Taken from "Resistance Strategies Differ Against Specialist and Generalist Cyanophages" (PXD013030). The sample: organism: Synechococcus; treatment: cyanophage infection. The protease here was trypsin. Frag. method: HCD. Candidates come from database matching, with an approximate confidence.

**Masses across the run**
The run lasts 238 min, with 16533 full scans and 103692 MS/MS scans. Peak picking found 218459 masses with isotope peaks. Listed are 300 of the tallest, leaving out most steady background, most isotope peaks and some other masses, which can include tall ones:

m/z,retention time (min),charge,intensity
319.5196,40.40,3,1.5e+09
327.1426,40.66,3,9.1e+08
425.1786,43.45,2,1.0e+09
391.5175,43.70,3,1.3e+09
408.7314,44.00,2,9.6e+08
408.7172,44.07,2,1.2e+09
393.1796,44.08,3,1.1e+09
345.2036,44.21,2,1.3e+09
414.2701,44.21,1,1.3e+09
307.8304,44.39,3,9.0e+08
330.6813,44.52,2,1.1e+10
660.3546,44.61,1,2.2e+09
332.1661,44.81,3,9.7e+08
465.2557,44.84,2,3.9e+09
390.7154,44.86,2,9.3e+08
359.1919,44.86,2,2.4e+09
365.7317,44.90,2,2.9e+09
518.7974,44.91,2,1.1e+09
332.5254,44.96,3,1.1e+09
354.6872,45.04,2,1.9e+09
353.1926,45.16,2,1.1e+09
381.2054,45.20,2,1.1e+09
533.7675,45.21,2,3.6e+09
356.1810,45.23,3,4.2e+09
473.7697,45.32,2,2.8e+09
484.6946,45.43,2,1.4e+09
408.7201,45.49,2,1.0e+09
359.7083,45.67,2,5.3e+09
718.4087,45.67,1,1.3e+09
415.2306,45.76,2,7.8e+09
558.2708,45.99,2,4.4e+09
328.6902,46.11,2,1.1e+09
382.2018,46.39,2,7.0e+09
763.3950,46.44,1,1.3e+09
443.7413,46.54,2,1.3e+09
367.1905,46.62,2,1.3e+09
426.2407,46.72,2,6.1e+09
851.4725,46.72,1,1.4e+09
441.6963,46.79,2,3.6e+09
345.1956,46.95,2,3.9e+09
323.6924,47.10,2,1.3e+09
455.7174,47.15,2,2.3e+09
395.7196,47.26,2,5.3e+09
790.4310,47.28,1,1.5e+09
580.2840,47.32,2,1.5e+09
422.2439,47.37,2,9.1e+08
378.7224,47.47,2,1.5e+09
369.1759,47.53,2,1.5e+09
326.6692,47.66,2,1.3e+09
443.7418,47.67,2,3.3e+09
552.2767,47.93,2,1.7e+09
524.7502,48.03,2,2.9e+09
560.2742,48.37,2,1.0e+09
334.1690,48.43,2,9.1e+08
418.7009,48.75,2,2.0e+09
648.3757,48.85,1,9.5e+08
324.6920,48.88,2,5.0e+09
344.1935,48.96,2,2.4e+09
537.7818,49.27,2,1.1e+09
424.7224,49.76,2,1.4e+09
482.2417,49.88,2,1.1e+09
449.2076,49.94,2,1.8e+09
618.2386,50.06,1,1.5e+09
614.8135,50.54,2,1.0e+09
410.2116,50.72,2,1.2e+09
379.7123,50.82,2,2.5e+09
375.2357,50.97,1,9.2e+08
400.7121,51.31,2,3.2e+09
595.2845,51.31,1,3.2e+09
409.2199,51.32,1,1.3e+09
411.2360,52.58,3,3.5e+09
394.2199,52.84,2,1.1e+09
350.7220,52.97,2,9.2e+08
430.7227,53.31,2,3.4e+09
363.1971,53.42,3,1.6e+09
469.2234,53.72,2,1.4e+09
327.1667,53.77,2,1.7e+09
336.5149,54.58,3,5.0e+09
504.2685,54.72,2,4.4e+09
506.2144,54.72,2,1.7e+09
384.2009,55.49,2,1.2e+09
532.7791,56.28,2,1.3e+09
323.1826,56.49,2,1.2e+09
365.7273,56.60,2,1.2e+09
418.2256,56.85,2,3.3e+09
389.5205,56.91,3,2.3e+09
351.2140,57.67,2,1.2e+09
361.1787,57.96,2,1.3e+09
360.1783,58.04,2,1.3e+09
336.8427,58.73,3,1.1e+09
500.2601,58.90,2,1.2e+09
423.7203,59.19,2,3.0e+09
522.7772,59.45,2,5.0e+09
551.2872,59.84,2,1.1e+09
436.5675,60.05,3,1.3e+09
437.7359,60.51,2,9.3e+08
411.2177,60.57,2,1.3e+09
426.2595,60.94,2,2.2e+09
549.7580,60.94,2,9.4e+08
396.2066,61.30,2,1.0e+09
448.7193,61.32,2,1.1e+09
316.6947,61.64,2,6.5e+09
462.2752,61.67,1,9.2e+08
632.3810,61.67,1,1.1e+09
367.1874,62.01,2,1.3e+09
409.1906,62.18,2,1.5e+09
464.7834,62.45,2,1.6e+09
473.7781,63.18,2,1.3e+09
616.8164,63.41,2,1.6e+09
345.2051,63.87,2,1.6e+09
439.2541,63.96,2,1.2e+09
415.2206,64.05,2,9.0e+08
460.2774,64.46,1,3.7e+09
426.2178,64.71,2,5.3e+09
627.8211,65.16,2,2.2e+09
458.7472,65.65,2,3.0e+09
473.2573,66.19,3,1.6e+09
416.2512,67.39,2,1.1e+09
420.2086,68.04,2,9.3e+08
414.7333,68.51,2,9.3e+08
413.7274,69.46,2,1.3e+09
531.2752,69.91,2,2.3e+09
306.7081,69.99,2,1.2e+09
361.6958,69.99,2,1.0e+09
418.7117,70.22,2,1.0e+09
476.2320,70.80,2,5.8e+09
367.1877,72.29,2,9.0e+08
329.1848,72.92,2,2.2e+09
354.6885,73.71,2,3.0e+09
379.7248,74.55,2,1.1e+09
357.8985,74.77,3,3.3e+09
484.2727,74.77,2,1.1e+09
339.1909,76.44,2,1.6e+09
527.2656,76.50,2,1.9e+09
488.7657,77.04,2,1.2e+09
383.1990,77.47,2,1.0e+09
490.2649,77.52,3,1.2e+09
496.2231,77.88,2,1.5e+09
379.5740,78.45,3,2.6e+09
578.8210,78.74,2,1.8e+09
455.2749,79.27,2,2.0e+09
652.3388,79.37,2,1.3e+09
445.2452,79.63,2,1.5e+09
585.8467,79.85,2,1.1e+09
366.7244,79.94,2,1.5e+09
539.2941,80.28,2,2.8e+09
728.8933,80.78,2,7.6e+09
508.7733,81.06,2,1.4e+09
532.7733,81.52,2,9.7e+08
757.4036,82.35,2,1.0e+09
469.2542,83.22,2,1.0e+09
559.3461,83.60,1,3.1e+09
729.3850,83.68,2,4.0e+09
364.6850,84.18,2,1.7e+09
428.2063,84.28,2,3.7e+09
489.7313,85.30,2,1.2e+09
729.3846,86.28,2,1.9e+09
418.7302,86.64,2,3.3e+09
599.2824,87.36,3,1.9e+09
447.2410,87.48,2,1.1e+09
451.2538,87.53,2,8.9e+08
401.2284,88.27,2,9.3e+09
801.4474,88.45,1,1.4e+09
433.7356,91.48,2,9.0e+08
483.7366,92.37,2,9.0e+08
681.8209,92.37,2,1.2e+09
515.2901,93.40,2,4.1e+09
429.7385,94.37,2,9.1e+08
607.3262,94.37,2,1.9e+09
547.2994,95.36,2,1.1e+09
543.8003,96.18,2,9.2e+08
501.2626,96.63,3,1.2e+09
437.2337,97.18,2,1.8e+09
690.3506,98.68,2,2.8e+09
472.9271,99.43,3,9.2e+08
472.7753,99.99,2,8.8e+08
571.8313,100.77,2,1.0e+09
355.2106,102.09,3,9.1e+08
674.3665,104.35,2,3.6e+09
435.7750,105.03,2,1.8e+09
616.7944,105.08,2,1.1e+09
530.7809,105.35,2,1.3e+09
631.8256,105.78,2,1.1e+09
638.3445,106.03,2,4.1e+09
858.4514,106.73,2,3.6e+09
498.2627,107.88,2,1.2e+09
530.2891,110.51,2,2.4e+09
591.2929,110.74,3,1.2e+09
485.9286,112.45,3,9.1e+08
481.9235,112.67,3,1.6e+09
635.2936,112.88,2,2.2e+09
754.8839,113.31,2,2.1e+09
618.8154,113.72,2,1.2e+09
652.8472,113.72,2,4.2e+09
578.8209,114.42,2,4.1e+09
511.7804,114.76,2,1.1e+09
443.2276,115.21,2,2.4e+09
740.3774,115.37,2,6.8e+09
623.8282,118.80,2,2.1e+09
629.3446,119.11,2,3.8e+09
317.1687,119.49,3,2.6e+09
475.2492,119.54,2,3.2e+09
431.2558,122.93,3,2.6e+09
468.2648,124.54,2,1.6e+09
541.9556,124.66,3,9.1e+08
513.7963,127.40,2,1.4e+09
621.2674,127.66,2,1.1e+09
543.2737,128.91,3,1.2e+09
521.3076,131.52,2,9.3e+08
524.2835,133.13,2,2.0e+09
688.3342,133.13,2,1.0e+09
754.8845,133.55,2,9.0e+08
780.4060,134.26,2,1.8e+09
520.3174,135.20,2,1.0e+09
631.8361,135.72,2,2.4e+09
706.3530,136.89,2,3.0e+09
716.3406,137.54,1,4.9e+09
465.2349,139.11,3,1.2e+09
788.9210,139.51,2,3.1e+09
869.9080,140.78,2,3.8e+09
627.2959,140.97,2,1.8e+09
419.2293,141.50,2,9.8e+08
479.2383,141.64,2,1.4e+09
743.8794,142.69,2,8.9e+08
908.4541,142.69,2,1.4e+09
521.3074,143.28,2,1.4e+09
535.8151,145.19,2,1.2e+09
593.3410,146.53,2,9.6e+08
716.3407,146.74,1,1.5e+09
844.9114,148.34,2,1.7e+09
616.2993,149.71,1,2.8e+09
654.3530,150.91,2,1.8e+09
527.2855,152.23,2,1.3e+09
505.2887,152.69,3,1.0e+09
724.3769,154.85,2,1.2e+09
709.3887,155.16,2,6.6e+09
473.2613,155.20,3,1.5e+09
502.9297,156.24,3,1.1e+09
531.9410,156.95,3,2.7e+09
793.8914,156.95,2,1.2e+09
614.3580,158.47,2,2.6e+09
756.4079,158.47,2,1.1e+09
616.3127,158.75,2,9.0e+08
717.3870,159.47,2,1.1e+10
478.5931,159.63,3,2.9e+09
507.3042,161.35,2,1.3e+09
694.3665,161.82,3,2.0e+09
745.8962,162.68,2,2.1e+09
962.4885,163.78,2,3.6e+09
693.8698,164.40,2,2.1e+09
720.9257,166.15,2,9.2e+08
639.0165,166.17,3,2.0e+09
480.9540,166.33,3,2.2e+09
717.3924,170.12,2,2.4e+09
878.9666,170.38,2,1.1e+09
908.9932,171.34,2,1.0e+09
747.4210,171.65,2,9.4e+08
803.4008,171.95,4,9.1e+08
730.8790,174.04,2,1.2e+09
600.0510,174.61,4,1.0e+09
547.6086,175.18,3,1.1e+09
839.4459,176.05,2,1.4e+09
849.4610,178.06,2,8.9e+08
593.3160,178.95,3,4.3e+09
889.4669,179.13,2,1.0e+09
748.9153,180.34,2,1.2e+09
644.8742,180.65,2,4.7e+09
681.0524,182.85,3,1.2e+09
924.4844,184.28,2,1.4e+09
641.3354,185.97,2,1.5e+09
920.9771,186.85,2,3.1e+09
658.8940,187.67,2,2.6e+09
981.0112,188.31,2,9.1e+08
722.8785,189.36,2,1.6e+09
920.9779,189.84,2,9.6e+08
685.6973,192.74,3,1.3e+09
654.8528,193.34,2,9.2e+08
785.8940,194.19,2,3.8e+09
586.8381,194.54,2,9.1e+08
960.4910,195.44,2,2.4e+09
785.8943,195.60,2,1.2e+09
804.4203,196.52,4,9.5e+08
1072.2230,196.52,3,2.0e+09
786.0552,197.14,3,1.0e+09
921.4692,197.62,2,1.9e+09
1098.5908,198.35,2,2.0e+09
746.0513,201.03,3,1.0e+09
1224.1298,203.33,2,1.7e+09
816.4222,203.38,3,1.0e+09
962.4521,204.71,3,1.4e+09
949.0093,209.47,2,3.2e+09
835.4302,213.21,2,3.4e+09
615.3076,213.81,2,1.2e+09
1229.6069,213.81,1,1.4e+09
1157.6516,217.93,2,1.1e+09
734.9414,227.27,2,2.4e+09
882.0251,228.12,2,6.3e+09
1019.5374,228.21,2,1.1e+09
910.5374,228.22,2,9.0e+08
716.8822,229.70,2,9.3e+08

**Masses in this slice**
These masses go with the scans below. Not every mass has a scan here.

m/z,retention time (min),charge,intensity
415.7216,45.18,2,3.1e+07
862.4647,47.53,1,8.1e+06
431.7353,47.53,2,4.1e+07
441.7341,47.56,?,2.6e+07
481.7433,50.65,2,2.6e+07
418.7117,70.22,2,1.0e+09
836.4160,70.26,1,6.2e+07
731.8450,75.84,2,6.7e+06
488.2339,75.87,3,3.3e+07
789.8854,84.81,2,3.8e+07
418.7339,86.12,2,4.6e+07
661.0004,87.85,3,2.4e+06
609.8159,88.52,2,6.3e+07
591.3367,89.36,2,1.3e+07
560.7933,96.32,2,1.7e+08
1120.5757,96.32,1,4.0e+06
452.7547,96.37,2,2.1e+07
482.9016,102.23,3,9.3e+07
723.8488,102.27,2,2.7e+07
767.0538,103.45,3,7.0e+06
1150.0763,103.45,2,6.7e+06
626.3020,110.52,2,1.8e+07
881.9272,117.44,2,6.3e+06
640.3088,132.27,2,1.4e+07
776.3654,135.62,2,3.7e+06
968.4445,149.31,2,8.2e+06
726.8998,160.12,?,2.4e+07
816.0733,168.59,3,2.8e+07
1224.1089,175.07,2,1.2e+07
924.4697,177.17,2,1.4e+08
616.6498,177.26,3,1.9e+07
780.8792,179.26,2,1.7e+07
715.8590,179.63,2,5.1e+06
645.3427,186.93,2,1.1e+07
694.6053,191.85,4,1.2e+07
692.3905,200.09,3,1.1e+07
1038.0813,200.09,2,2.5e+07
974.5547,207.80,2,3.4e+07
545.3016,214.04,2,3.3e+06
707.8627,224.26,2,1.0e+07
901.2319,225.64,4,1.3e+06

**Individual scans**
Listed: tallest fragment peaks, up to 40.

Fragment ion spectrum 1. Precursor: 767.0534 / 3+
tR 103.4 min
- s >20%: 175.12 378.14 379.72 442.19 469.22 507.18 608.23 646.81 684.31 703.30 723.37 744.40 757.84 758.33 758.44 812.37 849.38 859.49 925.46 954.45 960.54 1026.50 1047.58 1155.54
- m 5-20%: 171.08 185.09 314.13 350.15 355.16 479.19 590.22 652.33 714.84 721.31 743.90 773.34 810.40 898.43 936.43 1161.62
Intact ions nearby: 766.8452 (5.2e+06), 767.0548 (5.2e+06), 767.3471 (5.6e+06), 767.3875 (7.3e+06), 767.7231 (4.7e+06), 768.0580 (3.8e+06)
Ion assignments: 758.44 y7, 379.72 y7^2+, 859.49 y8, 960.54 y9, 1047.58 y10, 1161.62 y11, 185.09 b2, 314.13 b3, 442.19 b4, 652.33 b6, 723.37 b7, 810.40 b8, 954.45 b10, 355.16 int(PEQ)
Shortlist:
#1 SPEQPLASSGPSNSTTPNTTVVK	0.99

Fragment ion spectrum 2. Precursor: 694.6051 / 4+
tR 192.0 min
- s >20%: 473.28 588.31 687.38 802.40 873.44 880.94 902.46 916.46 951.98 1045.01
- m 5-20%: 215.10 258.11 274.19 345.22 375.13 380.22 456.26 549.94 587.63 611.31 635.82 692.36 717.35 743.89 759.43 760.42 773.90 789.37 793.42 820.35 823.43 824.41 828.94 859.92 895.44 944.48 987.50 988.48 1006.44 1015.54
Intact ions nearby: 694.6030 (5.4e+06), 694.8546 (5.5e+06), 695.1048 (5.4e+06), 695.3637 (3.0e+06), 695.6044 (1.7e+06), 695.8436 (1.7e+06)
Ion assignments: 274.19 y2, 345.22 y3, 473.28 y4, 588.31 y5, 687.38 y6, 802.40 y7, 873.44 y8, 944.48 y9, 635.82 b12^2+, 692.36 b13^2+, 773.90 b14^2+, 823.43 b15^2+, 880.94 b16^2+, 587.63 b16^3+, 916.46 b17^2+, 611.31 b17^3+, 951.98 b18^2+, 987.50 b19^2+, 1045.01 b20^2+, 456.26 y4-NH3, 215.10 int(VD), 258.11 int(DAA)
Shortlist:
#1 IPVLGHADGIC(cam)HLYVDAAADVDQAVR	0.99

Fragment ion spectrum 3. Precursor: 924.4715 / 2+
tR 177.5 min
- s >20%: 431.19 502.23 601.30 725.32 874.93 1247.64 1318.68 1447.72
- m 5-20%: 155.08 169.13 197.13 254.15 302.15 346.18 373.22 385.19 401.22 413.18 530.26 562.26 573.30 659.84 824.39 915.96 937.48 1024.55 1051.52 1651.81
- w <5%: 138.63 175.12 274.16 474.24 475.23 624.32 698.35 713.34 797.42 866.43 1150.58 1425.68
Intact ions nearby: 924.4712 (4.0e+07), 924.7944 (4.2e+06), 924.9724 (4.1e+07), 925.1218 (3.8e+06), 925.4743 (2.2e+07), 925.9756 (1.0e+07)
Ion assignments: 175.12 y1, 346.18 y3, 475.23 y4, 562.26 y5, 725.32 y6, 824.39 y7, 937.48 y8, 1051.52 y9, 1150.58 y10, 1247.64 y11, 624.32 y11^2+, 1318.68 y12, 659.84 y12^2+, 1447.72 y13, 1651.81 y15, 874.93 y16^2+, 197.13 b2, 254.15 b3, 401.22 b4, 530.26 b5, 601.30 b6, 698.35 b7, 797.42 b8, 1024.55 b10, 866.43 y16-NH3^2+, 169.13 a2, 373.22 a4, 573.30 a6, 915.96 precursor-NH3^2+, 155.08 int(PG), 302.15 int(PGF), 431.19 int(PGFE), 502.23 int(PGFEA)
Shortlist:
#1 VPGFEAPVNLVYSEGNR	0.99

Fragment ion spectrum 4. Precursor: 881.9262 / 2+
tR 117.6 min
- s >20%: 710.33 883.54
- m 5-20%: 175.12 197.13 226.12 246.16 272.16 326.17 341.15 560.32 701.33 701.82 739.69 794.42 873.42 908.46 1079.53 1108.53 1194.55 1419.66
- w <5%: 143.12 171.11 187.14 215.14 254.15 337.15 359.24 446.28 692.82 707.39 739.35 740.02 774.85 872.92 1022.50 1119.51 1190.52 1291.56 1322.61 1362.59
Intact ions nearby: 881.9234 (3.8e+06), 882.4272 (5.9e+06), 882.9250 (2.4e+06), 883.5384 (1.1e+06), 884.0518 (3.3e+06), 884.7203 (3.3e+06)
Ion assignments: 246.16 y2, 359.24 y3, 560.32 y5, 707.39 y6, 794.42 y7, 908.46 y8, 1022.50 y9, 1079.53 y10, 1194.55 y11, 1322.61 y12, 1419.66 y13, 710.33 y13^2+, 774.85 y14^2+, 215.14 b2, 701.33 y13-H2O^2+, 701.82 y13-NH3^2+, 326.17 b3-H2O, 872.92 precursor-H2O^2+, 226.12 int(PQ), 254.15 int(SLA-H2O), 272.16 int(SLA), 341.15 int(PQD)
Shortlist:
#1 LTEPQDGNNSFNSLAR	0.99

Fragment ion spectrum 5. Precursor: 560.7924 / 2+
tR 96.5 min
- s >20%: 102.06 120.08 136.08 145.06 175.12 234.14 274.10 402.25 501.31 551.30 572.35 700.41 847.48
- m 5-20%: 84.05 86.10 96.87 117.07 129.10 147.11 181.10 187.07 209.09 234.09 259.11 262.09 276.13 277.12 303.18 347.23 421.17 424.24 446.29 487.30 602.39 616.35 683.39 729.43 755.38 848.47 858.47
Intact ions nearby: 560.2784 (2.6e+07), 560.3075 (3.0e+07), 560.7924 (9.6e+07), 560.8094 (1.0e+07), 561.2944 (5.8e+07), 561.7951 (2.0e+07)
Ion assignments: 175.12 y1, 303.18 y2, 402.25 y3, 501.31 y4, 572.35 y5, 700.41 y6, 847.48 y7, 424.24 y7^2+, 145.06 b2, 274.10 b3, 421.17 b4, 683.39 y6-NH3, 117.07 a2, 187.07 int(GE), 259.11 int(EF-H2O), 276.13 int(FQ), 277.12 int(EF), 84.05 imm. E-H2O, 102.06 imm. E, 120.08 imm. F
Shortlist:
#1 SGEFQAVVQR	0.99
Further peaks fit a co-eluting peptide: C(cam)TELEAQLR (2+), giving 262.09 b2, 487.30 y4, 616.35 y5, 729.43 y6, 858.47 y7

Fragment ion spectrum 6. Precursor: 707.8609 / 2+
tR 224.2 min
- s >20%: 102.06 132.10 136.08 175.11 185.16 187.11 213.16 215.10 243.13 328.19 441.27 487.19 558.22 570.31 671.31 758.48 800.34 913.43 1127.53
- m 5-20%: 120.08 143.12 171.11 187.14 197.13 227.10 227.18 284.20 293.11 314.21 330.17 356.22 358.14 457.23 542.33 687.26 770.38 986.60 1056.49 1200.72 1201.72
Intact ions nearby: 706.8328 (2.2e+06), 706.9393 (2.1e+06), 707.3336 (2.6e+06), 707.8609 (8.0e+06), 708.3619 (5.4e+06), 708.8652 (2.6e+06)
Ion assignments: 175.11 y2, 215.10 b2, 328.19 b3, 441.27 b4, 570.31 b5, 1056.49 b9, 1127.53 b10, 187.11 a2, 284.20 int(AIV), 356.22 int(LLE), 358.14 int(PEM), 487.19 int(EPEM), 558.22 int(PEMEA), 671.31 int(PEMEAI), 102.06 imm. E
Shortlist:
#1 DVLLEPEMEAIVG	0.99

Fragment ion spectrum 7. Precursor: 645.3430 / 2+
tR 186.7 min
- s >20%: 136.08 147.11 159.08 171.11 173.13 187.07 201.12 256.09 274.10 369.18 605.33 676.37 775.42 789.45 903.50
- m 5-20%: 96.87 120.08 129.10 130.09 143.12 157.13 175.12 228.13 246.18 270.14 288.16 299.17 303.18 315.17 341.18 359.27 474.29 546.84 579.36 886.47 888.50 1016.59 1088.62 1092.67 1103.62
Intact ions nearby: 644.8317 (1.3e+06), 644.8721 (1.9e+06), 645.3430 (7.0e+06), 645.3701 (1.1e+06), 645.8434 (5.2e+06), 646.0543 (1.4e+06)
Ion assignments: 147.11 y1, 246.18 y2, 359.27 y3, 474.29 y4, 605.33 y5, 676.37 y6, 789.45 y7, 903.50 y8, 1016.59 y9, 1103.62 y10, 187.07 b2, 274.10 b3, 129.10 y1-H2O, 130.09 y1-NH3, 886.47 y8-NH3, 256.09 b3-H2O, 369.18 b4-H2O, 159.08 a2, 228.13 int(IN), 299.17 int(NLA), 315.17 int(SIN)
Shortlist:
#1 DASINLAMDLVK	0.99
Further peaks fit a co-eluting peptide: SLSLLEASELVK (2+), giving 201.12 b2, 288.16 b3, 775.42 y7, 888.50 y8, 1088.62 y10

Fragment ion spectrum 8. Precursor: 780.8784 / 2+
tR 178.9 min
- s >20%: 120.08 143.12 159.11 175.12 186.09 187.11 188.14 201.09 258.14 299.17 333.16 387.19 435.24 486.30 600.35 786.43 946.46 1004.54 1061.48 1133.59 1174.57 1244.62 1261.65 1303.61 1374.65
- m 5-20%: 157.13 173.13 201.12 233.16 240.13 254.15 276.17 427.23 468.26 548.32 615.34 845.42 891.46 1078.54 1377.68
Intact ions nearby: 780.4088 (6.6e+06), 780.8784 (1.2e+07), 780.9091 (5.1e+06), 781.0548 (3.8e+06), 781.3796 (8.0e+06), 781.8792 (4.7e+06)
Ion assignments: 175.12 y1, 276.17 y2, 486.30 y4, 600.35 y5, 786.43 y6, 946.46 y7, 1061.48 y8, 1174.57 y9, 1303.61 y10, 1374.65 y11, 187.11 b2, 258.14 b3, 387.19 b4, 240.13 b3-H2O, 159.11 a2, 201.09 int(AE)
Shortlist:
#1 SVAELDC(cam)WNPLTR	0.99

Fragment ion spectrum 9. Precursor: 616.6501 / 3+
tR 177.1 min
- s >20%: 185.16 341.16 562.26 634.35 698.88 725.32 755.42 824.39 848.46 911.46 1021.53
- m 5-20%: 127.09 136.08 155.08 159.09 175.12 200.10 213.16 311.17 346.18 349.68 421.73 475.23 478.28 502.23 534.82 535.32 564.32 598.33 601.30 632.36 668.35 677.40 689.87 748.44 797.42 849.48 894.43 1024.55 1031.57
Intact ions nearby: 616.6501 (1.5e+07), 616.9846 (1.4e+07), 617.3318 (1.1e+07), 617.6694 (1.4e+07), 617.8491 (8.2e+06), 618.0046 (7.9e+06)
The same neutral mass as scan 3, in a different charge state and at about the same time. Recurring here: that scan's b8, b10, y1, y3, y4, y5, y6 and y7.
Ion assignments: 175.12 y1, 346.18 y3, 475.23 y4, 562.26 y5, 725.32 y6, 824.39 y7, 601.30 b6, 797.42 b8, 911.46 b9, 1024.55 b10, 894.43 b9-NH3, 311.17 int(PVN), 502.23 int(PGFEA), 136.08 imm. Y
Shortlist:
#1 VPGFEAPVNLVYSEGNR	0.99

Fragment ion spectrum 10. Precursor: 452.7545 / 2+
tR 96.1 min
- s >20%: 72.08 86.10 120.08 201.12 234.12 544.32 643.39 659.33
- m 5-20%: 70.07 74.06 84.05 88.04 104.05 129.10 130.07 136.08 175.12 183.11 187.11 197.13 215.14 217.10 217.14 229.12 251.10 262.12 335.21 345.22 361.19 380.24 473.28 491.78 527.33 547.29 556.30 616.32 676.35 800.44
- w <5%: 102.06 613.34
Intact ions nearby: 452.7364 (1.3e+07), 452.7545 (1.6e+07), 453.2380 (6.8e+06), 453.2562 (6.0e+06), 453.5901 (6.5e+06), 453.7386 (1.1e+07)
Ion assignments: 175.12 y1, 345.22 y3, 473.28 y4, 544.32 y5, 643.39 y6, 262.12 b2, 361.19 b3, 234.12 a2, 72.08 imm. V, 84.05 imm. Q-NH3, 86.10 imm. L/I, 120.08 imm. F
Shortlist:
#1 NFVAQGLR	0.99

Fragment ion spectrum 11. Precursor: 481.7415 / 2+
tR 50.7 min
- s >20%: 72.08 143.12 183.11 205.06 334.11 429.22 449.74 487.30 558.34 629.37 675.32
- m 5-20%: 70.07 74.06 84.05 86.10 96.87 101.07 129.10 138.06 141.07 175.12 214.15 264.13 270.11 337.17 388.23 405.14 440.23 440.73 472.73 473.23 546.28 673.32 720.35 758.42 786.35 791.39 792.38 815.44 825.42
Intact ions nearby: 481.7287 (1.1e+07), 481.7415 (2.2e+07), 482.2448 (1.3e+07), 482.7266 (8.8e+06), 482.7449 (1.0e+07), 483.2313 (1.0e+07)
Ion assignments: 175.12 y1, 388.23 y4, 487.30 y5, 558.34 y6, 629.37 y7, 758.42 y8, 815.44 y9, 205.06 b2, 334.11 b3, 405.14 b4, 141.07 b2-CH4SO, 270.11 b3-CH4SO, 449.74 precursor-CH4SO^2+, 472.73 precursor-H2O^2+, 473.23 precursor-NH3^2+, 72.08 imm. V, 84.05 imm. E-H2O
Shortlist:
#1 M(ox)GEAAVAAAR	0.99

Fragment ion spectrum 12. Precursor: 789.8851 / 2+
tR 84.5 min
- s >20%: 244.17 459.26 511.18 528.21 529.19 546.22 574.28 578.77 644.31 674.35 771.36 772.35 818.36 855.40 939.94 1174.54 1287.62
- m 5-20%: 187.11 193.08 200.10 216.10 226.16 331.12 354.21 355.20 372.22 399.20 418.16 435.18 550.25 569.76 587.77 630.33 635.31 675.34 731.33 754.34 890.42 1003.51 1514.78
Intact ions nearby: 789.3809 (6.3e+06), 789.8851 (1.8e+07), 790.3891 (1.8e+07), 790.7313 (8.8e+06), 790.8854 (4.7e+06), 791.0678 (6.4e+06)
Ion assignments: 193.08 y2, 731.33 b7, 818.36 b8, 1174.54 b12, 587.77 b12^2+, 1287.62 b13, 550.25 b11-H2O^2+, 578.77 b12-H2O^2+, 635.31 b13-H2O^2+
Shortlist:
#1 REEASASSPTTGLVSS	0.90

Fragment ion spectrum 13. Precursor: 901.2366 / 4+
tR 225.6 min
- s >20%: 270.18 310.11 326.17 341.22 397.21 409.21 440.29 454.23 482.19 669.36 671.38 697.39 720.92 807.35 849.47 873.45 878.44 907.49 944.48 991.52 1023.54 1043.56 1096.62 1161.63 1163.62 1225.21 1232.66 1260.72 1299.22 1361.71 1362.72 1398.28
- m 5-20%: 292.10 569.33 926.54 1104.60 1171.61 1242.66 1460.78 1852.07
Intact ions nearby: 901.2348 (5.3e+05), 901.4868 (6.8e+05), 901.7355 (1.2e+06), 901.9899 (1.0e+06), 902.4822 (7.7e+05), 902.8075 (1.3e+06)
Ion assignments: 310.11 y3, 482.19 y5, 807.35 y8, 270.18 b3, 341.22 b4, 671.38 b14^2+, 720.92 b15^2+, 1852.07 b19, 926.54 b19^2+, 1225.21 b25^2+, 1260.72 b26^2+, 1398.28 b29^2+, 292.10 y3-H2O, 326.17 int(PEV), 397.21 int(APEV)
Shortlist:
#1 VVAAGPALHPTIVDVLAQVKPLSGDAFGAPEVTAM(ox)GS	0.90

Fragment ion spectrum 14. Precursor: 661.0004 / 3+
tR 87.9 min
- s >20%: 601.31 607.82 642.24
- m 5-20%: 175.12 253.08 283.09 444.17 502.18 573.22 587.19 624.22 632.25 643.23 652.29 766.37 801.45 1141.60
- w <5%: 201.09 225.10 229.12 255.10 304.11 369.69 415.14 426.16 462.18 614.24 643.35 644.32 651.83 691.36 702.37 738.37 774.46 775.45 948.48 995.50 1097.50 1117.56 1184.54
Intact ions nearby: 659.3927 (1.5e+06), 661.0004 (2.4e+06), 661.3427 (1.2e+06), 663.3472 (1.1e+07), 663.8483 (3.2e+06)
Ion assignments: 175.12 y1, 691.36 y5, 1117.56 y9, 607.82 y10^2+, 766.37 b6, 201.09 b3-H2O^2+, 702.37 b6-CH4SO, 738.37 a6
Shortlist:
#1 M(ox)RDHPIPPVTEPQQYR at M+1	0.45

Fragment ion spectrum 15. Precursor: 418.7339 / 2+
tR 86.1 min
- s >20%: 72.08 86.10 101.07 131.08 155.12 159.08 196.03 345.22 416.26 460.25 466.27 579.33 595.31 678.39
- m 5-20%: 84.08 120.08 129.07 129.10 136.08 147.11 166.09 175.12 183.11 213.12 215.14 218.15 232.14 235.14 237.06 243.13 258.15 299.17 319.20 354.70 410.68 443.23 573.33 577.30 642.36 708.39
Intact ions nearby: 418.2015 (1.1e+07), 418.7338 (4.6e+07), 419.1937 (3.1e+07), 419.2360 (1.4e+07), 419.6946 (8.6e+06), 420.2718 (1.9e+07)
Ion assignments: 147.11 y1, 218.15 y2, 319.20 y3, 466.27 y4, 595.31 y5, 708.39 y6, 354.70 y6^2+, 129.07 b2, 129.10 y1-H2O, 577.30 y5-H2O, 101.07 a2, 84.08 imm. K-NH3, 86.10 imm. L/I, 120.08 imm. F
Shortlist:
#1 GAIEFTAK	0.90

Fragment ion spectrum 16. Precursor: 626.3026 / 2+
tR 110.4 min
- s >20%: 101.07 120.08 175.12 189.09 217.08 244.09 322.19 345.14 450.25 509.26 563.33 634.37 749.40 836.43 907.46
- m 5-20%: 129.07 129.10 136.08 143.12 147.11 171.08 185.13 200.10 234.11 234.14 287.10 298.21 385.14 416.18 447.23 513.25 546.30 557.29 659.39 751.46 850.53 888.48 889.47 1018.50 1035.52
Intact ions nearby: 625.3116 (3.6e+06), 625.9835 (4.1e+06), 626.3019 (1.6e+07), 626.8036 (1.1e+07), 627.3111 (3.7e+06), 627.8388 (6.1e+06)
Ion assignments: 175.12 y1, 322.19 y2, 450.25 y3, 563.33 y4, 634.37 y5, 749.40 y6, 836.43 y7, 907.46 y8, 1035.52 y9, 217.08 b2, 345.14 b3, 416.18 b4, 546.30 y4-NH3, 1018.50 y9-NH3, 509.26 y9-H2O^2+, 189.09 a2, 185.13 int(AL), 200.10 int(QA), 244.09 int(DQ), 101.07 imm. Q, 120.08 imm. F
Shortlist:
#1 TDQASDALQFR	0.99

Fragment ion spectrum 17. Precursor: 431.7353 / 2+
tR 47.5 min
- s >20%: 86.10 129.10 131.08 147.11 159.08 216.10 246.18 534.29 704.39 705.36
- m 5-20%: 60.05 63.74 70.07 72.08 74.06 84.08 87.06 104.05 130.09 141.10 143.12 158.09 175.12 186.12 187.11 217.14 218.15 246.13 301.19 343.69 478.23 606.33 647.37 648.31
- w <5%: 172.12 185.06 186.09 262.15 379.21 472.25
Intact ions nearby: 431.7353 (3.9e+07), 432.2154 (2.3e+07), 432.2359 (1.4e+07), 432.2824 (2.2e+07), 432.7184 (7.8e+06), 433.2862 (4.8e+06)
Ion assignments: 147.11 y1, 218.15 y2, 534.29 y6, 647.37 y7, 704.39 y8, 159.08 b2, 216.10 b3, 129.10 y1-H2O, 130.09 y1-NH3, 343.69 y8-H2O^2+, 379.21 y9-H2O^2+, 60.05 a1, 131.08 a2, 74.06 imm. T, 84.08 imm. K-NH3, 86.10 imm. L/I
Shortlist:
#1 SAGLTGSAAK	0.99

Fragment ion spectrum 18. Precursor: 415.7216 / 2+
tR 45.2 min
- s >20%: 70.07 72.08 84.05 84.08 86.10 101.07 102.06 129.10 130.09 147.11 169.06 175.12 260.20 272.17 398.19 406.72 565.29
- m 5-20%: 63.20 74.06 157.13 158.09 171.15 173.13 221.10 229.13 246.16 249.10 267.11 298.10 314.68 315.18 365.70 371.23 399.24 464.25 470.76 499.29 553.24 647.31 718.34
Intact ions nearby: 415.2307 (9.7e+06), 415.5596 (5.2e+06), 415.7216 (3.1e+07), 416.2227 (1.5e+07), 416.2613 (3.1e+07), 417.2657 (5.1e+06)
Ion assignments: 147.11 y1, 260.20 y2, 129.10 y1-H2O, 130.09 y1-NH3, 371.23 y3-NH3, 499.29 y4-NH3, 169.06 b2-NH3, 298.10 b3-NH3, 553.24 b5-H2O, 101.07 a1, 158.09 a2, 406.72 precursor-H2O^2+, 84.05 imm. E-H2O, 84.08 imm. K-NH3, 86.10 imm. L/I, 102.06 imm. E
Shortlist:
#1 QGEQQLK	0.90

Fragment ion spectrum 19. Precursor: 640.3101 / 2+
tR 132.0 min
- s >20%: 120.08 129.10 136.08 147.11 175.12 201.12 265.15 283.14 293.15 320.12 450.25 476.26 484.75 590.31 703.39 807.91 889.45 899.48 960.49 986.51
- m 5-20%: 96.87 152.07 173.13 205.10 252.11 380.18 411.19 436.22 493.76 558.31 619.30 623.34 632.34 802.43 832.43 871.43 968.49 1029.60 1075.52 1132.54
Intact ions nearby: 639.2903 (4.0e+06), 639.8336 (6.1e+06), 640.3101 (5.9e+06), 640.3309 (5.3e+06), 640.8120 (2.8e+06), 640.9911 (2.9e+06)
Ion assignments: 175.12 y1, 476.26 y4, 590.31 y5, 703.39 y6, 832.43 y7, 889.45 y8, 960.49 y9, 1075.52 y10, 1132.54 y11, 205.10 b2, 320.12 b3, 871.43 y8-H2O, 436.22 y8-H2O^2+, 120.08 imm. F
Shortlist:
#1 FGDAGELNPGFR	0.99

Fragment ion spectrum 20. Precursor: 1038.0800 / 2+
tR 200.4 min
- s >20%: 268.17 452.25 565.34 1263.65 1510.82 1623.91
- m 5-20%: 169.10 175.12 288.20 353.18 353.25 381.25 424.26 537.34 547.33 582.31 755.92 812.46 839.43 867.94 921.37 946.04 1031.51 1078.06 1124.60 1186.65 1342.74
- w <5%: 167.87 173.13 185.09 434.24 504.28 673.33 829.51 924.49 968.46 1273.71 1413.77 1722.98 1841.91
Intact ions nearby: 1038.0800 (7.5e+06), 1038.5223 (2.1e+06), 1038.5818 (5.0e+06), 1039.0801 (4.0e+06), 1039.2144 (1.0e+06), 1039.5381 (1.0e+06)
Ion assignments: 175.12 y1, 288.20 y2, 504.28 y4, 829.51 y7, 1186.65 y10, 1342.74 y12, 1413.77 y13, 1510.82 y14, 755.92 y14^2+, 1623.91 y15, 812.46 y15^2+, 1722.98 y16, 946.04 y18^2+, 185.09 b2, 353.18 b4, 452.25 b5, 565.34 b6, 434.24 b5-H2O, 547.33 b6-H2O, 424.26 a5, 537.34 a6, 169.10 int(PA), 268.17 int(PAV), 381.25 int(PAVL)
Shortlist:
#1 PSPAVLPAGVNQDVLLSELR	0.99

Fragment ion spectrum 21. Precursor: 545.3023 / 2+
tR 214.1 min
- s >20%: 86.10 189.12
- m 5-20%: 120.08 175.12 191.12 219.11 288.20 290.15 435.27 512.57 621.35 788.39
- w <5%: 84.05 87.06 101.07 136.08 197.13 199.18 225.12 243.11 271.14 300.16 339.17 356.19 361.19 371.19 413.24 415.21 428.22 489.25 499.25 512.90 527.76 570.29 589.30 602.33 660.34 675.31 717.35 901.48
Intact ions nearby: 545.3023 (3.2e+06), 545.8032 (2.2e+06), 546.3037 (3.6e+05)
Ion assignments: 189.12 y2, 219.11 b2, 290.15 b3, 361.19 b4, 489.25 b5, 602.33 b6, 717.35 b7, 788.39 b8, 901.48 b9, 191.12 a2, 271.14 int(AAQ), 300.16 int(IDA), 413.24 int(IDAL), 428.22 int(AQID), 84.05 imm. Q-NH3, 86.10 imm. L/I, 101.07 imm. Q, 120.08 imm. F
Shortlist:
#1 AFAAQIDALLG	0.99

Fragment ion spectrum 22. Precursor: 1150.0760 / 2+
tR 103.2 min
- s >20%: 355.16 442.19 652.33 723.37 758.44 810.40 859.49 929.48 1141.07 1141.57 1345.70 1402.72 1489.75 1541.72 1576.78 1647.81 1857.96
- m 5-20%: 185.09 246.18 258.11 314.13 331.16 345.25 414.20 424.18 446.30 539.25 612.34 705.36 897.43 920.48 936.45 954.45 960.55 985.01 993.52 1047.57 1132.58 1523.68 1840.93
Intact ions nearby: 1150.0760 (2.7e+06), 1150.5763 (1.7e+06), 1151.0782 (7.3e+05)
Same neutral mass as scan 1, at another charge and at about the same time. Shared peaks include scan 1's b4, b6, b7, b8, b10, y7, y8 and y10.
Ion assignments: 246.18 y2, 345.25 y3, 446.30 y4, 758.44 y7, 859.49 y8, 1047.57 y10, 1345.70 y13, 1402.72 y14, 1489.75 y15, 1576.78 y16, 1647.81 y17, 1857.96 y19, 929.48 y19^2+, 993.52 y20^2+, 185.09 b2, 314.13 b3, 442.19 b4, 539.25 b5, 652.33 b6, 723.37 b7, 810.40 b8, 897.43 b9, 954.45 b10, 1541.72 b16, 1840.93 y19-NH3, 920.48 y19-H2O^2+, 424.18 b4-H2O, 705.36 b7-H2O, 936.45 b10-H2O, 414.20 a4, 1141.07 precursor-H2O^2+, 1141.57 precursor-NH3^2+, 258.11 int(EQ), 355.16 int(PEQ), 612.34 int(PNTTVV)
Shortlist:
#1 SPEQPLASSGPSNSTTPNTTVVK	0.99

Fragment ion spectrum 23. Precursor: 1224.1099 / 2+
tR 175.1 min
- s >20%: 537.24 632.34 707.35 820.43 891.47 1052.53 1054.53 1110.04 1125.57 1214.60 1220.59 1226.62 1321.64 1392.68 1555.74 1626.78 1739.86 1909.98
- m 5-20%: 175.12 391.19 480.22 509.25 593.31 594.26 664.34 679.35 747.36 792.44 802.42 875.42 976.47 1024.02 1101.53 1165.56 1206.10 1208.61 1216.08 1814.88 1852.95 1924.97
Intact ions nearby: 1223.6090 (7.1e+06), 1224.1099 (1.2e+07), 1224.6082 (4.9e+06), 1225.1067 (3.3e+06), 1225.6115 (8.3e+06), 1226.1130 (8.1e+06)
Ion assignments: 175.12 y1, 391.19 y3, 632.34 y5, 747.36 y6, 875.42 y7, 976.47 y8, 1220.59 y10, 1321.64 y11, 1392.68 y12, 1555.74 y13, 1626.78 y14, 1739.86 y15, 1852.95 y16, 1909.98 y17, 1024.02 y18^2+, 1052.53 y19^2+, 1110.04 y20^2+, 537.24 b5, 594.26 b6, 707.35 b7, 820.43 b8, 891.47 b9, 1054.53 b10, 1125.57 b11, 1226.62 b12, 1814.88 b17, 1101.53 y20-NH3^2+, 1165.56 y21-NH3^2+, 802.42 b8-H2O, 1208.61 b12-H2O, 509.25 a5, 679.35 a7, 792.44 a8, 1214.60 precursor-H2O^2+
Shortlist:
#1 VQN(deam)GHGLIAYATPFTQDQLSER at M+1	0.90

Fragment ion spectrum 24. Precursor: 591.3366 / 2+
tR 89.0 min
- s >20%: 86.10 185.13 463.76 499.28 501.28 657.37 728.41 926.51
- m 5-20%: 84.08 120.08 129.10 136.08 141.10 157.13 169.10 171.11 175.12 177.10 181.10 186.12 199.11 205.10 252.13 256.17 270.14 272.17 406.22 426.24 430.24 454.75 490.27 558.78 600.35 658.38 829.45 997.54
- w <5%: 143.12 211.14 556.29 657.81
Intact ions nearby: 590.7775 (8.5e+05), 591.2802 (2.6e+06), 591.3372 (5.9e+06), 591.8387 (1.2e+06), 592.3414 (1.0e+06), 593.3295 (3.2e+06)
Ion assignments: 175.12 y1, 272.17 y2, 430.24 y4, 501.28 y5, 600.35 y6, 657.37 y7, 728.41 y8, 829.45 y9, 926.51 y10, 463.76 y10^2+, 997.54 y11, 499.28 y11^2+, 185.13 b2, 256.17 b3, 406.22 y9-H2O^2+, 454.75 y10-H2O^2+, 490.27 y11-H2O^2+, 157.13 a2, 141.10 int(AP-CO), 143.12 int(VA-CO), 169.10 int(AP), 171.11 int(VA), 181.10 int(PT-H2O), 199.11 int(PT), 252.13 int(APT-H2O), 270.14 int(APT), 426.24 int(PTAGV), 86.10 imm. L/I
Shortlist:
#1 LAAPTAGVAGTPR	0.99

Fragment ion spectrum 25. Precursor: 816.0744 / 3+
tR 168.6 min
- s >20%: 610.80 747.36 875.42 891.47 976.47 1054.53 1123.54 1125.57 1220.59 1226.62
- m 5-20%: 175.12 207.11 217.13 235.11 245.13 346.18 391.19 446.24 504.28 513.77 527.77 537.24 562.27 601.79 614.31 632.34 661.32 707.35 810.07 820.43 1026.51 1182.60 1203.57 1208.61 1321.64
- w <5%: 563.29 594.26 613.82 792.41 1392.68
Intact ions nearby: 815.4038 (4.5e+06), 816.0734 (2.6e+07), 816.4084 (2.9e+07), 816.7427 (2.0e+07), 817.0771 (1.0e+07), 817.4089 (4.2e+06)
Ion assignments: 175.12 y1, 391.19 y3, 504.28 y4, 632.34 y5, 747.36 y6, 875.42 y7, 976.47 y8, 1123.54 y9, 562.27 y9^2+, 1220.59 y10, 610.80 y10^2+, 1321.64 y11, 661.32 y11^2+, 1392.68 y12, 537.24 b5, 594.26 b6, 707.35 b7, 820.43 b8, 891.47 b9, 446.24 b9^2+, 1054.53 b10, 527.77 b10^2+, 1125.57 b11, 563.29 b11^2+, 1226.62 b12, 613.82 b12^2+, 1203.57 y10-NH3, 601.79 y10-H2O^2+, 1208.61 b12-H2O, 810.07 precursor-H2O^3+, 207.11 int(AY-CO), 217.13 int(PF-CO), 235.11 int(AY), 245.13 int(PF), 346.18 int(TPF), 614.31 b12^2+ 13C
Shortlist:
#1 VQN(deam)GHGLIAYATPFTQDQLSER	0.95

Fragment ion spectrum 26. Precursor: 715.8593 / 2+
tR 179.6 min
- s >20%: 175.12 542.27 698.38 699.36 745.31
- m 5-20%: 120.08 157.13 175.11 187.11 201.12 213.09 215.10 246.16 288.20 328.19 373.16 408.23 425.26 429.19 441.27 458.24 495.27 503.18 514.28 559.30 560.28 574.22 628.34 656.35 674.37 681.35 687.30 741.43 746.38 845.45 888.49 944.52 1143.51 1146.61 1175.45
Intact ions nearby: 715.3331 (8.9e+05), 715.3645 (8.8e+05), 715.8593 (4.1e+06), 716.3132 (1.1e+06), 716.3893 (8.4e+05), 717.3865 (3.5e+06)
Compared with scan 6, this peptide measures about 16.00 Da heavier. Shared peaks include scan 6's b2, b3, b4 and y2. Moved by the same mass: scan 6's b10 to 1143.51.
Ion assignments: 175.11 y2, 215.10 b2, 328.19 b3, 441.27 b4, 1143.51 b10, 187.11 a2
Shortlist:
#1 DVLLEPEM(ox)EAIVG	0.85
#2 DVLLEEPM(ox)EAIVG	0.05
Two adjacent residues could be the other way round.

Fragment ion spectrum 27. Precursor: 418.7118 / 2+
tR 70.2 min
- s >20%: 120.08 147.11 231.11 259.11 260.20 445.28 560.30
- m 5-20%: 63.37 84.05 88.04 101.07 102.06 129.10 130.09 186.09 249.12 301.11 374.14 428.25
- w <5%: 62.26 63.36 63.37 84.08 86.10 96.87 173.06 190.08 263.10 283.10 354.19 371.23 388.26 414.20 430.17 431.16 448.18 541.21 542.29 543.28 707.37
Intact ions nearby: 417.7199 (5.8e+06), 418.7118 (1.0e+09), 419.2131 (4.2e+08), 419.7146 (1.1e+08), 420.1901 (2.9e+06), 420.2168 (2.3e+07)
Ion assignments: 147.11 y1, 260.20 y2, 388.26 y3, 445.28 y4, 560.30 y5, 707.37 y6, 354.19 y6^2+, 129.10 y1-H2O, 130.09 y1-NH3, 371.23 y3-NH3, 428.25 y4-NH3, 542.29 y5-H2O, 543.28 y5-NH3, 259.11 b2-H2O, 374.14 b3-H2O, 431.16 b4-H2O, 102.06 a1, 249.12 a2, 173.06 int(DG), 186.09 int(GQ), 263.10 int(FD), 301.11 int(DGQ), 414.20 int(DGQI), 448.18 int(FDGQ), 84.05 imm. E-H2O, 84.08 imm. K-NH3, 86.10 imm. L/I, 88.04 imm. D, 101.07 imm. Q, 120.08 imm. F
Shortlist:
#1 EFDGQIK	0.99

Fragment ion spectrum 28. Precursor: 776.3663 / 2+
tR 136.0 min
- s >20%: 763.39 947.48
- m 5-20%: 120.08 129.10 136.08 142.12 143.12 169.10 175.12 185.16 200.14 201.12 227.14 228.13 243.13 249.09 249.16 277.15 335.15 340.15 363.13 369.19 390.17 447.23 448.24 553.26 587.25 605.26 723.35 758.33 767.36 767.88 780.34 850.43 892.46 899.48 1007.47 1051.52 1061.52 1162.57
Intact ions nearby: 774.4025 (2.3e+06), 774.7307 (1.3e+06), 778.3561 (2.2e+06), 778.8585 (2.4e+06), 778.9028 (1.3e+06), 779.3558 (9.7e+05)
Ion assignments: 175.12 y1, 335.15 y2, 448.24 y3, 763.39 y6, 850.43 y7, 947.48 y8, 1061.52 y9, 1162.57 y10, 243.13 b2, 390.17 b3, 605.26 b5, 587.25 b5-H2O, 767.36 precursor-H2O^2+, 249.09 int(M(ox)T), 363.13 int(M(ox)TN), 120.08 imm. F
Shortlist:
#1 LEM(ox)TNPSPFALC(cam)R	0.99

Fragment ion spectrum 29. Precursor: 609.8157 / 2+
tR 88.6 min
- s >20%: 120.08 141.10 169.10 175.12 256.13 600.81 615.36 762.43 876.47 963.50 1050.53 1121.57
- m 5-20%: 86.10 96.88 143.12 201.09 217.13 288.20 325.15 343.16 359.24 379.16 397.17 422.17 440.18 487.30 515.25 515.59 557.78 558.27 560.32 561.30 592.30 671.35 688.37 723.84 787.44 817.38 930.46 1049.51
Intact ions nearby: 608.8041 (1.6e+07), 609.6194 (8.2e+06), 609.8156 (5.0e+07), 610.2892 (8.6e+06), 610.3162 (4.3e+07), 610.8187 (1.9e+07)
Ion assignments: 175.12 y1, 288.20 y2, 359.24 y3, 487.30 y4, 615.36 y5, 762.43 y6, 876.47 y7, 963.50 y8, 1050.53 y9, 1121.57 y10, 169.10 b2, 256.13 b3, 343.16 b4, 325.15 b4-H2O, 440.18 b5-NH3, 141.10 a2, 600.81 precursor-H2O^2+, 86.10 imm. L/I, 120.08 imm. F
Shortlist:
#1 PASSNFQQAIR	0.99

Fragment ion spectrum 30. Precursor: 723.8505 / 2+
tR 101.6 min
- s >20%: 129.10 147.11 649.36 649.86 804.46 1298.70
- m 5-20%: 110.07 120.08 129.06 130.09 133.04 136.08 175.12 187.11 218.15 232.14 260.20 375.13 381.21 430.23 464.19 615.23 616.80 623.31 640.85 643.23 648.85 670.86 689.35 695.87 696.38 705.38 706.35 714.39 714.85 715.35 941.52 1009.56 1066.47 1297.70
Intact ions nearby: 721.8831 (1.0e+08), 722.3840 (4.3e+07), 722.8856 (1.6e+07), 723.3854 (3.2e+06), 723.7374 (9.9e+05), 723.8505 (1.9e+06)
Ion assignments: 147.11 y1, 218.15 y2, 381.21 y3, 804.46 y7, 941.52 y8, 616.80 y10^2+, 375.13 b3, 643.23 b5, 1066.47 b9, 129.10 y1-H2O, 130.09 y1-NH3, 187.11 a2, 714.85 precursor-H2O^2+, 110.07 imm. H, 133.04 imm. C(cam), 136.08 imm. Y, 715.35 precursor-H2O^2+ 13C
Shortlist:
#1 DVC(cam)MHPVQVYAK	0.99

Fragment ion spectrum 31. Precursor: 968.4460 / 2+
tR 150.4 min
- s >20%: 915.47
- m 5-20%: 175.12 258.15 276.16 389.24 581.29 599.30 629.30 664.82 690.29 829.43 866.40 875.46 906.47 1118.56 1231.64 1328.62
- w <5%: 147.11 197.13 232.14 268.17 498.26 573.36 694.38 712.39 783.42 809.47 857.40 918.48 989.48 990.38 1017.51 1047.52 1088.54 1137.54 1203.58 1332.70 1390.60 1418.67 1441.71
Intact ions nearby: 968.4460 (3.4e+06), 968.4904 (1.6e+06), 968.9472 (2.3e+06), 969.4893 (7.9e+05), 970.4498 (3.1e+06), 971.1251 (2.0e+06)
Ion assignments: 175.12 y1, 1017.51 y8, 1088.54 y9, 1203.58 y10, 1418.67 y13, 866.40 y16^2+, 629.30 y11-NH3^2+, 857.40 y16-H2O^2+
Shortlist:
#1 GFPSEGSADASAQEQLWR	0.90

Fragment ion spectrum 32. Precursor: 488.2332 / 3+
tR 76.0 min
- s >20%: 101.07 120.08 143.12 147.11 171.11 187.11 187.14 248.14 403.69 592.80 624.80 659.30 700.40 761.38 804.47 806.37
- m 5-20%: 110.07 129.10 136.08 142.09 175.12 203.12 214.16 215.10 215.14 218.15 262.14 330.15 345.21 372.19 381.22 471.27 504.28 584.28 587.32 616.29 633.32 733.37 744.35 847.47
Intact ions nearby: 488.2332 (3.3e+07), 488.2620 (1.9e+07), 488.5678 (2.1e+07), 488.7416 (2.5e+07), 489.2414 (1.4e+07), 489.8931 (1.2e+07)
Relative to scan 30, the neutral mass is about 15.99 Da heavier. Shared peaks include that scan's y1, y2, y3 and y7. Shifted by that mass, divided by the ion's charge: scan 30's y10^2+ to 624.80.
Ion assignments: 147.11 y1, 218.15 y2, 381.22 y3, 804.47 y7, 471.27 y8^2+, 624.80 y10^2+, 215.10 b2, 129.10 y1-H2O, 592.80 y10-CH4SO^2+, 616.29 y10-NH3^2+, 187.11 a2, 587.32 int(PVQVY), 101.07 imm. Q, 110.07 imm. H, 136.08 imm. Y
Shortlist:
#1 DVC(cam)M(ox)HPVQVYAK	0.99

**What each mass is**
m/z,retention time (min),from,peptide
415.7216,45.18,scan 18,QGEQQLK
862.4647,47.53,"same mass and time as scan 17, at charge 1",SAGLTGSAAK
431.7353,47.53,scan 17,SAGLTGSAAK
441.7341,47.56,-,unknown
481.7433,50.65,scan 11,M(ox)GEAAVAAAR
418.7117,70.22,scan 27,EFDGQIK
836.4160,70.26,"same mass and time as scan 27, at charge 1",EFDGQIK
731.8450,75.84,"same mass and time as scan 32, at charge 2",DVC(cam)M(ox)HPVQVYAK
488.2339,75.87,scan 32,DVC(cam)M(ox)HPVQVYAK
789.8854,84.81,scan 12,REEASASSPTTGLVSS
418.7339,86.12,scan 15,GAIEFTAK
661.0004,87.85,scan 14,M(ox)RDHPIPPVTEPQQYR at M+1 (only a guess)
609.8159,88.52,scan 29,PASSNFQQAIR
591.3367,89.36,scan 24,LAAPTAGVAGTPR
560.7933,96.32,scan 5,SGEFQAVVQR
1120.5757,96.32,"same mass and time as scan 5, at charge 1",SGEFQAVVQR
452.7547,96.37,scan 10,NFVAQGLR
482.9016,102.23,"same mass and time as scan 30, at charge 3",DVC(cam)MHPVQVYAK
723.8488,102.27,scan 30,DVC(cam)MHPVQVYAK
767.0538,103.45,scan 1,SPEQPLASSGPSNSTTPNTTVVK
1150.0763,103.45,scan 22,SPEQPLASSGPSNSTTPNTTVVK
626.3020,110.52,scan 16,TDQASDALQFR
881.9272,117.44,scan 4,LTEPQDGNNSFNSLAR
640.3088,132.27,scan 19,FGDAGELNPGFR
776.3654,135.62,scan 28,LEM(ox)TNPSPFALC(cam)R
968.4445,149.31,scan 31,GFPSEGSADASAQEQLWR
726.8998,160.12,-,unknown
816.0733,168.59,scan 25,VQN(deam)GHGLIAYATPFTQDQLSER
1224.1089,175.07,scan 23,VQN(deam)GHGLIAYATPFTQDQLSER at M+1
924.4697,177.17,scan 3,VPGFEAPVNLVYSEGNR
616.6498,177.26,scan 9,VPGFEAPVNLVYSEGNR
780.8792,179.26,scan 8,SVAELDC(cam)WNPLTR
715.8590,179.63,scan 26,DVLLEPEM(ox)EAIVG
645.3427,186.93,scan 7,DASINLAMDLVK
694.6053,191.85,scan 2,IPVLGHADGIC(cam)HLYVDAAADVDQAVR
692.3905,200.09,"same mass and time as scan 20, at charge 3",PSPAVLPAGVNQDVLLSELR
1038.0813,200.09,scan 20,PSPAVLPAGVNQDVLLSELR
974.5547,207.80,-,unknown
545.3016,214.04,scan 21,AFAAQIDALLG
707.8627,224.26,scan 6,DVLLEPEMEAIVG
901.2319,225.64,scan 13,VVAAGPALHPTIVDVLAQVKPLSGDAFGAPEVTAM(ox)GS